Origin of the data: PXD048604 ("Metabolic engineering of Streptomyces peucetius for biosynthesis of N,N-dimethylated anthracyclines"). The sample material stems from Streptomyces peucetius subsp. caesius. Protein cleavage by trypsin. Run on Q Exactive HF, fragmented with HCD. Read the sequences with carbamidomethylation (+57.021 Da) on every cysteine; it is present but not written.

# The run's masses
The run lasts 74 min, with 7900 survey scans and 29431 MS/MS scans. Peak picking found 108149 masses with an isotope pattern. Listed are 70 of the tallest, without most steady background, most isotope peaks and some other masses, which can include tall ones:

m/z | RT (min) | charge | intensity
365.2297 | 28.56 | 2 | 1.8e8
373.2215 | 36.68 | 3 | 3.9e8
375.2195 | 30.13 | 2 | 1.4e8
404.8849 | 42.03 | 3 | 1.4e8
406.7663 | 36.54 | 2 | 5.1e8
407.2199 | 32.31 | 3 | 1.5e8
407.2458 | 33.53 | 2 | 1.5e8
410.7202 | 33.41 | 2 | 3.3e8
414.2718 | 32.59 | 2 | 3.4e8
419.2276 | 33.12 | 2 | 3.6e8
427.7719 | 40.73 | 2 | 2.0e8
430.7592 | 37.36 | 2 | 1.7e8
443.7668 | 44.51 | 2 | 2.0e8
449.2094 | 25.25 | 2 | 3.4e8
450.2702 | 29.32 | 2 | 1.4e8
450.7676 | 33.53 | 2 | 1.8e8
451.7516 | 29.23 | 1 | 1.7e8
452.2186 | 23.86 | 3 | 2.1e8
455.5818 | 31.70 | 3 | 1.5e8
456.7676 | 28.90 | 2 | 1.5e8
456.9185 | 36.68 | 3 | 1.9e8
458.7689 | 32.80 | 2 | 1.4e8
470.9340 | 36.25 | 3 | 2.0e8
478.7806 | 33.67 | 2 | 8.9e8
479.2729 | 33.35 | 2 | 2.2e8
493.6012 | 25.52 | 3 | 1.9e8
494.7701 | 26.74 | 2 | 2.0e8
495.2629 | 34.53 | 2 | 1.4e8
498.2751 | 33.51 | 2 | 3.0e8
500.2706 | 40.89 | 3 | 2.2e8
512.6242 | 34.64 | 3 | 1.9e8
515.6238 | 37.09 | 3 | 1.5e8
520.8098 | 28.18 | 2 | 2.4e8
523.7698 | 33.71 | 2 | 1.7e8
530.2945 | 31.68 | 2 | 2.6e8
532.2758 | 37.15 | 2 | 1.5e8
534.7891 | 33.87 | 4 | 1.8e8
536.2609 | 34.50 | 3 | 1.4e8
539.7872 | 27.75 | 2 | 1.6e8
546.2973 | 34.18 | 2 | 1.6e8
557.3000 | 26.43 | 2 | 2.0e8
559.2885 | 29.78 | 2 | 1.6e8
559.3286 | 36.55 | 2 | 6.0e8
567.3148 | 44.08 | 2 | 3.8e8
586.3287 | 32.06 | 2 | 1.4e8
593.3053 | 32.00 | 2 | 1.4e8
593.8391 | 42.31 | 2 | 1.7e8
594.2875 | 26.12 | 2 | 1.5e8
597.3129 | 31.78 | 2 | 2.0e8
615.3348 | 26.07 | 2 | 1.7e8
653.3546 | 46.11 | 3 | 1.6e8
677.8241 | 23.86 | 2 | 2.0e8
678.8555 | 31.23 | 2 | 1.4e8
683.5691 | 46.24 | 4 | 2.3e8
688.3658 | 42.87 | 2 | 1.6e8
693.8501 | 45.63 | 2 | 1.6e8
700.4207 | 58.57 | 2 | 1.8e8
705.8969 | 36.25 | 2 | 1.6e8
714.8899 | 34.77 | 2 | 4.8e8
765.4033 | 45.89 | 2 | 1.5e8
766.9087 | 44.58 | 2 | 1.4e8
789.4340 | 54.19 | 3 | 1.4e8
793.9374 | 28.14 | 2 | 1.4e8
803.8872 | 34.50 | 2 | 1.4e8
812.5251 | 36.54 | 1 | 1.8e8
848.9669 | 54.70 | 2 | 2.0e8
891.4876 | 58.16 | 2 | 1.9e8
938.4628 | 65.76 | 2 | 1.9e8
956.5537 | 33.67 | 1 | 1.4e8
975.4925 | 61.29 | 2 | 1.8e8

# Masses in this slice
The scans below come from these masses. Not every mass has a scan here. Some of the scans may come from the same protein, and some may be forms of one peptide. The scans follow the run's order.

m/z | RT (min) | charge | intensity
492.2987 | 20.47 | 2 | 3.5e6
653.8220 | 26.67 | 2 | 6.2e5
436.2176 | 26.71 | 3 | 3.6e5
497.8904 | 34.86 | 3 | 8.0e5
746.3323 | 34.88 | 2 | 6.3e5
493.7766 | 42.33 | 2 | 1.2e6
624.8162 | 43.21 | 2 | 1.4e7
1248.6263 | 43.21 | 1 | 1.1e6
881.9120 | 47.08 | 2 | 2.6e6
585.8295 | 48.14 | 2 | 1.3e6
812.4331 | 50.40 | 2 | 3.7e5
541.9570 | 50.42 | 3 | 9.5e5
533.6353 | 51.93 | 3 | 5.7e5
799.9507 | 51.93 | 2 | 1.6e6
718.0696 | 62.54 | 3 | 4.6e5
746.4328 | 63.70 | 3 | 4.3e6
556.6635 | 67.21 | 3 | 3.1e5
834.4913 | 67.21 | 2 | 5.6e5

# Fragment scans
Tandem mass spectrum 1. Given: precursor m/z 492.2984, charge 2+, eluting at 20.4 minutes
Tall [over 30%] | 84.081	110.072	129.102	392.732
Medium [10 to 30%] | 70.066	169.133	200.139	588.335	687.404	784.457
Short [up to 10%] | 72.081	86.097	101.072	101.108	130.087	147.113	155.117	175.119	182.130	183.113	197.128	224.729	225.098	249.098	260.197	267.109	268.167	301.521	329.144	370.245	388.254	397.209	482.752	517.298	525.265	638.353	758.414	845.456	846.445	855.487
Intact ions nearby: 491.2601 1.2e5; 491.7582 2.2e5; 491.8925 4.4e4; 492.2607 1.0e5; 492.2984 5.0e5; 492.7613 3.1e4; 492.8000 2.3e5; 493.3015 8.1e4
ID: KAPVAEQLK (confidence 99%)
Peak annotations: 129.102 [y1-H2O]; 84.081 [immonium K-NH3]; 392.732 [y7++]; 784.457 [y7]; 588.335 [y5]; 70.066 [immonium P]; 200.139 [b2]; 687.404 [y6]; 86.097 [immonium L/I]; 855.487 [y8]; 182.130 [b2-H2O]; 329.144 [internal-AEQ]; 525.265 [internal-PVAEQ]; 147.113 [y1]; 101.108 [a1]; 183.113 [b2-NH3]; 397.209 [internal-PVAE]; 517.298 [y4]; 260.197 [y2]; 268.167 [internal-APV]; 130.087 [y1-NH3]; 101.072 [immonium Q]; 638.353 [internal-PVAEQL]; 72.081 [immonium V]; 370.245 [y3-H2O]; 388.254 [y3]

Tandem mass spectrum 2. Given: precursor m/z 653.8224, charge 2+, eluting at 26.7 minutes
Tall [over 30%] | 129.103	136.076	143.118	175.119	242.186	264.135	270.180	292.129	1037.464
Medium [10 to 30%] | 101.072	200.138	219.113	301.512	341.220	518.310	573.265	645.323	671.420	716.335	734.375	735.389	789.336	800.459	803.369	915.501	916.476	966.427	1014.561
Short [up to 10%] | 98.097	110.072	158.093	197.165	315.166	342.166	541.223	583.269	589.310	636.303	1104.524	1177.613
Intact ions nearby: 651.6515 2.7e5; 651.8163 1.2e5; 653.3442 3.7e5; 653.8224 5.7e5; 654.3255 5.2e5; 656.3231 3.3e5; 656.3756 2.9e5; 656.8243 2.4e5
ID: RTAEDSEPFVR (confidence 90%)
Protein: PucR family transcriptional regulator ligand-binding domain-containing protein (OGH68_29870, A0ABY6II75)
Peak annotations: 175.119 [y1]; 518.310 [y4]; 789.336 [b7]; 573.265 [b5]; 734.375 [y6]; 158.093 [y1-NH3]

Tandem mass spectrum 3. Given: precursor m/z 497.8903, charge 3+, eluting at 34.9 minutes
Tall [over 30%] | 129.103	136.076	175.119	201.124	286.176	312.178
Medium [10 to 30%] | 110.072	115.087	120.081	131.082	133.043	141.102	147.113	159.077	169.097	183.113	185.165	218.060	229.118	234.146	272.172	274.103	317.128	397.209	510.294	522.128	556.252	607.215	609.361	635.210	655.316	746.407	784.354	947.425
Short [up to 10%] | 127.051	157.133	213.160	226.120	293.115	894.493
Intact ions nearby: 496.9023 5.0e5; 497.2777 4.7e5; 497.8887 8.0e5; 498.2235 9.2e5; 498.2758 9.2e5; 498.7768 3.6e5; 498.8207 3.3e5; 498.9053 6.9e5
ID: DLCGVYEVEDHR (confidence 99%)
Protein: Helix-turn-helix domain-containing protein (OGH68_15385, A0ABY6I7K5)
Peak annotations: 201.124 [a2]; 312.178 [y2]; 175.119 [y1]; 136.076 [immonium Y]; 317.128 [internal-CGV]; 110.072 [immonium H]; 947.425 [y7]; 133.043 [immonium C(cam)]; 655.316 [y5]; 556.252 [y4]; 229.118 [b2]; 784.354 [y6]

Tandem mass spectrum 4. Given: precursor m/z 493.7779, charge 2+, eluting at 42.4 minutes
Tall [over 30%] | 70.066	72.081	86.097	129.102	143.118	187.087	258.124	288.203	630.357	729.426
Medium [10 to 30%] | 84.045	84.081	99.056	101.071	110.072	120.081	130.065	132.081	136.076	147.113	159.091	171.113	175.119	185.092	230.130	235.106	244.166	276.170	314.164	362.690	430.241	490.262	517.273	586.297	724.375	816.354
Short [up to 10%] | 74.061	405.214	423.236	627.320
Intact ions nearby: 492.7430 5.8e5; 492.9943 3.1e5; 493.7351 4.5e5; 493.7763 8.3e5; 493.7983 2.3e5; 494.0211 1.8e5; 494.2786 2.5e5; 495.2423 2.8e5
ID: AWVLSPTGR (confidence 80%); alternatively something else (confidence 20%)
Protein: PucR family transcriptional regulator ligand-binding domain-containing protein (OGH68_29870, A0ABY6II75), if the peptide is right
Peak annotations: 86.097 [immonium L/I]; 258.124 [b2]; 70.066 [immonium P]; 72.081 [immonium V]; 630.357 [y6]; 729.426 [y7]; 517.273 [y5]; 175.119 [y1]; 230.130 [a2]; 159.091 [immonium W]; 430.241 [y4]; 185.092 [internal-SP]; 74.061 [immonium T]

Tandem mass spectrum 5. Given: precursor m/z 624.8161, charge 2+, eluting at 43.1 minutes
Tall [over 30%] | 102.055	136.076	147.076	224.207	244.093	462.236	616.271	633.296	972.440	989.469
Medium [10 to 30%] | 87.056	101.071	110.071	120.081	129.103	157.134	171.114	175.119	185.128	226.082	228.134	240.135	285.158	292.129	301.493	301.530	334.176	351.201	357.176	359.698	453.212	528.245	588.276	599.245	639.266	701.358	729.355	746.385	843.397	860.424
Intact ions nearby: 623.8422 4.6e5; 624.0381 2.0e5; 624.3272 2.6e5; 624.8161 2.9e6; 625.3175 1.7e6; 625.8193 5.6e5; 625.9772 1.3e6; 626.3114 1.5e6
ID: IGYQGNINELAG (confidence 99%)
Peak annotations: 147.076 [y2]; 136.076 [immonium Y]; 244.093 [internal-NE]; 102.055 [immonium E]; 989.469 [b9]; 616.271 [b6-NH3]; 633.296 [b6]; 462.236 [b4]; 972.440 [b9-NH3]; 292.129 [internal-YQ]; 185.128 [internal-LA]; 228.134 [internal-NI]; 860.424 [b8]; 357.176 [internal-INE]; 334.176 [b3]; 843.397 [b8-NH3]; 226.082 [internal-NE-H2O]; 87.056 [immonium N]; 746.385 [b7]; 157.134 [internal-LA-CO]; 171.114 [b2]; 729.355 [b7-NH3]; 285.158 [internal-GNI]; 101.071 [immonium Q]

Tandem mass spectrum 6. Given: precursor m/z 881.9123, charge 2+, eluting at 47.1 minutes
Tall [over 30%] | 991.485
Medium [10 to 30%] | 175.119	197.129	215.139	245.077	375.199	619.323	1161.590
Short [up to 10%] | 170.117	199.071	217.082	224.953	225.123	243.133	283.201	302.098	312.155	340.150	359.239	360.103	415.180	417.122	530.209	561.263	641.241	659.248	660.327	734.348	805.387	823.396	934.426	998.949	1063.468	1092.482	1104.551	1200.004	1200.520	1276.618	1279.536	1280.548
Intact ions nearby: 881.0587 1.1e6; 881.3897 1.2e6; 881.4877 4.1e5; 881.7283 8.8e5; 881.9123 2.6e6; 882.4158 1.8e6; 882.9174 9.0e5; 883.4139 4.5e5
ID: EIDEDGLPAYVADGE(me)R (confidence 85%); alternatively something else (confidence 15%)
Peak annotations: 991.485 [y9]; 215.139 [a2]; 375.199 [y3]; 245.077 [internal-DE]; 175.119 [y1]; 1161.590 [y11]; 805.387 [y7-H2O]; 217.082 [internal-DE-CO]; 340.150 [b3-H2O]; 225.123 [b2-H2O]; 1276.618 [y12]; 561.263 [y5]; 417.122 [internal-DEDG]; 243.133 [b2]; 823.396 [y7]; 360.103 [internal-DED]; 660.327 [y6]; 659.248 [b6]; 302.098 [internal-EDG]; 415.180 [internal-EDGL]; 641.241 [b6-H2O]

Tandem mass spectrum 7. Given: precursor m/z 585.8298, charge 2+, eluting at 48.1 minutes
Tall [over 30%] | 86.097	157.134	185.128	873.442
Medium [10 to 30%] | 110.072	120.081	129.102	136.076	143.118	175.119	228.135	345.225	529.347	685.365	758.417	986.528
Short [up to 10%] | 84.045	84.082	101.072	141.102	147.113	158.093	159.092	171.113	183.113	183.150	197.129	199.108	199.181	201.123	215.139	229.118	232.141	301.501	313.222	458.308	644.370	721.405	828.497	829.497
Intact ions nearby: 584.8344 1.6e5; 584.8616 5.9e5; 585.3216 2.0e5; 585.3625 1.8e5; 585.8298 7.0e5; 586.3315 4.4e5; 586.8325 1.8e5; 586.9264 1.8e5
ID: ALLDNDALGLR (confidence 99%)
Protein: PucR family transcriptional regulator ligand-binding domain-containing protein (OGH68_29870, A0ABY6II75)
Peak annotations: 86.097 [immonium L/I]; 157.134 [a2]; 185.128 [b2]; 873.442 [y8]; 986.528 [y9]; 175.119 [y1]; 758.417 [y7]; 529.347 [y5]; 143.118 [internal-LG-CO]; 345.225 [y3]; 171.113 [internal-LG]; 458.308 [y4]; 201.123 [internal-LD-CO]; 644.370 [y6]; 158.093 [y1-NH3]; 229.118 [internal-LD]

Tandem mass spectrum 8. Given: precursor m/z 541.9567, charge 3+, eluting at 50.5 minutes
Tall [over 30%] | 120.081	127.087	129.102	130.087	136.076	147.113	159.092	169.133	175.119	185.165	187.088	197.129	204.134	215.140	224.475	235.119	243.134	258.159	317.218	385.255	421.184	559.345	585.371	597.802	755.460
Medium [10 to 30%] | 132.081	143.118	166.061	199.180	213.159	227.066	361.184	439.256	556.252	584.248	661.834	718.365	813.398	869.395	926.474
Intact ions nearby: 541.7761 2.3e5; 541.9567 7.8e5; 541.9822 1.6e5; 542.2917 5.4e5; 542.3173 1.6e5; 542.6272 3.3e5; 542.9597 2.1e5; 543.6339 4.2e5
ID: VWPHADYPVIEIGK (confidence 90%)
Peak annotations: 129.102 [y1-H2O]; 204.134 [y2]; 317.218 [y3]; 258.159 [a2]; 136.076 [immonium Y]; 147.113 [y1]; 421.184 [internal-PHAD]; 559.345 [y5]; 159.092 [immonium W]; 130.087 [y1-NH3]; 755.460 [y7]; 869.395 [b7]; 439.256 [internal-PVIE]; 584.248 [internal-PHADY]

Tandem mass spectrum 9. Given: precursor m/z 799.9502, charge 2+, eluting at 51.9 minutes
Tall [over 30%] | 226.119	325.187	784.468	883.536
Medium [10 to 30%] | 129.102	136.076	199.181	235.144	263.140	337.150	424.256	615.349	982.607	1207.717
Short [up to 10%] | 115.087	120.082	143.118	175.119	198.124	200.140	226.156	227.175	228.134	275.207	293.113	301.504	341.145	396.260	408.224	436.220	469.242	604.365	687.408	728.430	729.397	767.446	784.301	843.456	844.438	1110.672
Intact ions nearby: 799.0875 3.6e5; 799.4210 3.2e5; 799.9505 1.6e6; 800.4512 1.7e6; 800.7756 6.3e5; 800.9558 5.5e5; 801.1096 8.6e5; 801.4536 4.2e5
ID: VYEPQVVPGLLQTR (confidence 99%)
Protein: Helix-turn-helix domain-containing protein (OGH68_15385, A0ABY6I7K5)
Peak annotations: 784.468 [y7]; 226.119 [internal-PQ]; 325.187 [internal-PQV]; 883.536 [y8]; 235.144 [a2]; 1207.717 [y11]; 982.607 [y9]; 136.076 [immonium Y]; 424.256 [internal-PQVV]; 263.140 [b2]; 199.181 [internal-LL-CO]; 175.119 [y1]; 198.124 [internal-PQ-CO]; 604.365 [y11++]; 767.446 [y7-NH3]; 228.134 [internal-QV]; 1110.672 [y10]; 293.113 [internal-YE]; 200.140 [internal-QV-CO]; 227.175 [internal-LL]

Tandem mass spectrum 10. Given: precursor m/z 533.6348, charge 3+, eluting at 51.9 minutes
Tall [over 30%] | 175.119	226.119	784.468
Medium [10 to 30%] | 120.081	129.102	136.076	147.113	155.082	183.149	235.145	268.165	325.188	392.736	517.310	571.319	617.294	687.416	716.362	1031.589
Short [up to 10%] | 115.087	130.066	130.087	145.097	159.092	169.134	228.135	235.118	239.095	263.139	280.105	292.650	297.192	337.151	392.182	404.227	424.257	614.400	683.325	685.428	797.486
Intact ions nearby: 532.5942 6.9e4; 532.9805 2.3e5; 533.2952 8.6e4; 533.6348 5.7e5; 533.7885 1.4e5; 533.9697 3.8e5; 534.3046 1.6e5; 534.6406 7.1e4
The same neutral mass as scan 9, at another charge and at about the same time. Shared peaks include scan 9's b2, y1 and y7.
ID: VYEPQVVPGLLQTR (confidence 99%)
Protein: Helix-turn-helix domain-containing protein (OGH68_15385, A0ABY6I7K5)
Peak annotations: 784.468 [y7]; 226.119 [internal-PQ]; 175.119 [y1]; 325.188 [internal-PQV]; 136.076 [immonium Y]; 687.416 [y6]; 392.736 [y7++]; 268.165 [internal-PGL]; 617.294 [b5]; 716.362 [b6]; 517.310 [y4]; 235.145 [a2]; 155.082 [internal-PG]; 424.257 [internal-PQVV]; 404.227 [y3]; 228.135 [internal-QV]; 392.182 [b3]; 263.139 [b2]

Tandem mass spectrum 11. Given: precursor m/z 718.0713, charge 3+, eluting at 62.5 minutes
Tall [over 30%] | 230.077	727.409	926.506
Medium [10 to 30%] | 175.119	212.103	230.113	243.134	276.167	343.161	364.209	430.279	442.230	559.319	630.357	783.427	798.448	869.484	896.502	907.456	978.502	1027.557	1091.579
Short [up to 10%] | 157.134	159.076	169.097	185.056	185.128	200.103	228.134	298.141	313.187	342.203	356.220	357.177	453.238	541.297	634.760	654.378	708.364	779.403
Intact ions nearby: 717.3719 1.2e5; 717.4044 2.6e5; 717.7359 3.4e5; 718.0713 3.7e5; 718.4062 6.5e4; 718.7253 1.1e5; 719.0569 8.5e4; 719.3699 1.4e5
ID: LAQEVLELVQTGAAPAEIAAR at M+2 (confidence 99%)
Protein: PucR family transcriptional regulator ligand-binding domain-containing protein (OGH68_29870, A0ABY6II75)
Peak annotations: 727.409 [y7]; 926.506 [y10]; 1027.557 [y11]; 798.448 [y8]; 364.209 [y7++]; 175.119 [y1]; 783.427 [b7]; 243.134 [internal-LE]; 869.484 [y9]; 430.279 [y4]; 630.357 [y6]; 230.113 [internal-QT]; 442.230 [b4]; 896.502 [b8]; 212.103 [internal-QT-H2O]; 559.319 [y5]; 298.141 [internal-PAE]; 157.134 [a2]; 200.103 [internal-AQ]; 228.134 [internal-VQ]; 541.297 [b5]; 313.187 [b3]; 185.128 [b2]; 169.097 [internal-AP]; 357.177 [internal-QEV]; 342.203 [internal-EVL]; 654.378 [b6]; 159.076 [internal-TG]; 356.220 [internal-LEL]

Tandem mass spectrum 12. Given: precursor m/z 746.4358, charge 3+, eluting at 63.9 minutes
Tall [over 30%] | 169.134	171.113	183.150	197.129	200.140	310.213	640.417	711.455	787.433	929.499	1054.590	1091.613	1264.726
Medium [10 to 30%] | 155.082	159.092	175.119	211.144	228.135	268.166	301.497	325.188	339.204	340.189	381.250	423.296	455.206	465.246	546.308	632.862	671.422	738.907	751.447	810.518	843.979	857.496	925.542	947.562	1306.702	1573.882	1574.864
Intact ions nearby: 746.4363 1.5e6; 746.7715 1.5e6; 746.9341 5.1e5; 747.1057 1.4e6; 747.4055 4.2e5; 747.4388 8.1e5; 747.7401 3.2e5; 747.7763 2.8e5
ID: VAAPVLLPGLGSAPHWQVVVAR (confidence 90%)
Protein: PucR family transcriptional regulator ligand-binding domain-containing protein (OGH68_29870, A0ABY6II75)
Peak annotations: 787.433 [y15++]; 310.213 [internal-PVL]; 1091.613 [y9]; 171.113 [b2]; 268.166 [internal-APV]; 857.496 [y7]; 175.119 [y1]; 738.907 [y14++]; 423.296 [internal-PVLL]; 1306.702 [y12]; 325.188 [internal-PGLG]; 381.250 [internal-APVL]; 843.979 [y16++]; 228.135 [internal-GLG]; 671.422 [y6]; 159.092 [immonium W]; 546.308 [y9++]; 339.204 [b4]

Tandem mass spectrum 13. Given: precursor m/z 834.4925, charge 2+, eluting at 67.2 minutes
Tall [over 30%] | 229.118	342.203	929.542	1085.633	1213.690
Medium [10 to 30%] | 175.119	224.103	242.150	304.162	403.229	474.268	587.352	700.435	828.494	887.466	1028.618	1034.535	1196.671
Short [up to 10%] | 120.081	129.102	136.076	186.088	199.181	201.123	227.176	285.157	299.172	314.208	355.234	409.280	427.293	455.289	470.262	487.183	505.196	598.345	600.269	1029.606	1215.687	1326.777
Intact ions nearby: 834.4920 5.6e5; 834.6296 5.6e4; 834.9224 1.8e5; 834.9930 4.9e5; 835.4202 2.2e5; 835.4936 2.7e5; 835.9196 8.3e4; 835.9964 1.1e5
ID: LDLLQGVTQLIAVER (confidence 99%)
Protein: PucR family transcriptional regulator ligand-binding domain-containing protein (OGH68_29870, A0ABY6II75)
Peak annotations: 1085.633 [y10]; 342.203 [b3]; 929.542 [y8]; 1213.690 [y11]; 229.118 [b2]; 474.268 [y4]; 175.119 [y1]; 587.352 [y5]; 1196.671 [y11-NH3]; 1028.618 [y9]; 242.150 [internal-LQ]; 828.494 [y7]; 700.435 [y6]; 304.162 [y2]; 403.229 [y3]; 199.181 [internal-LL-CO]; 201.123 [a2]; 1326.777 [y12]; 598.345 [y11-H2O++]; 227.176 [internal-LL]; 285.157 [internal-QGV]; 470.262 [internal-DLLQ]; 455.289 [b4]; 186.088 [internal-QG]; 427.293 [a4]; 314.208 [a3]; 355.234 [internal-LLQ]; 299.172 [internal-LQG]

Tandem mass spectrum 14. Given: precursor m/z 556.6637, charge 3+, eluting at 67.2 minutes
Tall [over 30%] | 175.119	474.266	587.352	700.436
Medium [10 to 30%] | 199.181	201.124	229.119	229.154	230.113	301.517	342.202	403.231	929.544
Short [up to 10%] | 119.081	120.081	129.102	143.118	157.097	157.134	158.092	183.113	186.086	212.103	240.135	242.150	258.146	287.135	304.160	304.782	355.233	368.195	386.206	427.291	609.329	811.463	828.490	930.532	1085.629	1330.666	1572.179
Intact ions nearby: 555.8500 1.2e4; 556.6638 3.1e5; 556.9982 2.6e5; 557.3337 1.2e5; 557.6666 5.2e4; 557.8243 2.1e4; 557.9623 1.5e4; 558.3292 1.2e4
Same neutral mass as scan 13, in a different charge state and at about the same time. The peaks in common include scan 13's y2, y3, y4, y5, y6, y7, y8 and y10.
ID: LDLLQGVTQLIAVER (confidence 99%)
Protein: PucR family transcriptional regulator ligand-binding domain-containing protein (OGH68_29870, A0ABY6II75)
Peak annotations: 474.266 [y4]; 587.352 [y5]; 700.436 [y6]; 175.119 [y1]; 403.231 [y3]; 342.202 [b3]; 229.119 [b2]; 230.113 [internal-TQ]; 201.124 [a2]; 929.544 [y8]; 811.463 [y7-NH3]; 287.135 [y2-NH3]; 240.135 [internal-GVT-H2O]; 828.490 [y7]; 386.206 [y3-NH3]; 129.102 [internal-GV-CO]; 242.150 [internal-LQ]; 157.097 [internal-GV]; 304.160 [y2]; 212.103 [internal-TQ-H2O]; 158.092 [y1-NH3]; 186.086 [internal-QG]; 355.233 [internal-LLQ]; 1085.629 [y10]; 258.146 [internal-GVT]

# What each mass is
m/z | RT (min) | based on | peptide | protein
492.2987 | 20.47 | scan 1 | KAPVAEQLK | -
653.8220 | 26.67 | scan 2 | RTAEDSEPFVR | PucR family transcriptional regulator ligand-binding domain-containing protein (A0ABY6II75)
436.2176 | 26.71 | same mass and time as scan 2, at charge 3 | RTAEDSEPFVR | PucR family transcriptional regulator ligand-binding domain-containing protein (A0ABY6II75)
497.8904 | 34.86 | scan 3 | DLCGVYEVEDHR | Helix-turn-helix domain-containing protein (A0ABY6I7K5)
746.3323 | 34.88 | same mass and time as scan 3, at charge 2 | DLCGVYEVEDHR | Helix-turn-helix domain-containing protein (A0ABY6I7K5)
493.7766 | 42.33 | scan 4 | AWVLSPTGR (uncertain) | PucR family transcriptional regulator ligand-binding domain-containing protein (A0ABY6II75), if the peptide is right
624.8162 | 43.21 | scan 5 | IGYQGNINELAG | -
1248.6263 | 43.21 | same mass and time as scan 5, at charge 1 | IGYQGNINELAG | -
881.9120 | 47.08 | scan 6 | EIDEDGLPAYVADGE(me)R | -
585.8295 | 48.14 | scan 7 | ALLDNDALGLR | PucR family transcriptional regulator ligand-binding domain-containing protein (A0ABY6II75)
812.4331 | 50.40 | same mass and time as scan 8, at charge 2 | VWPHADYPVIEIGK | -
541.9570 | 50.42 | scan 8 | VWPHADYPVIEIGK | -
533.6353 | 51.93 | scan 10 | VYEPQVVPGLLQTR | Helix-turn-helix domain-containing protein (A0ABY6I7K5)
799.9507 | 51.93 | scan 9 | VYEPQVVPGLLQTR | Helix-turn-helix domain-containing protein (A0ABY6I7K5)
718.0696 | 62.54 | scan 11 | LAQEVLELVQTGAAPAEIAAR at M+2 | PucR family transcriptional regulator ligand-binding domain-containing protein (A0ABY6II75)
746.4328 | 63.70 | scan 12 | VAAPVLLPGLGSAPHWQVVVAR | PucR family transcriptional regulator ligand-binding domain-containing protein (A0ABY6II75)
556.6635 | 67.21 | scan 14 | LDLLQGVTQLIAVER | PucR family transcriptional regulator ligand-binding domain-containing protein (A0ABY6II75)
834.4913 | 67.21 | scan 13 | LDLLQGVTQLIAVER | PucR family transcriptional regulator ligand-binding domain-containing protein (A0ABY6II75)

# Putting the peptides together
- Scans 2, 7, 11, 12, 13 and 14: 5 peptides of PucR family transcriptional regulator ligand-binding domain-containing protein (OGH68_29870, A0ABY6II75). These scans cover residues 5-15, 56-66, 258-272, 285-305 and 308-329 of its 562 residues. Scan 4 may belong here too.
- Scans 3, 9 and 10: 2 peptides of Helix-turn-helix domain-containing protein (OGH68_15385, A0ABY6I7K5). These scans cover residues 60-71 and 112-125 of its 289 residues.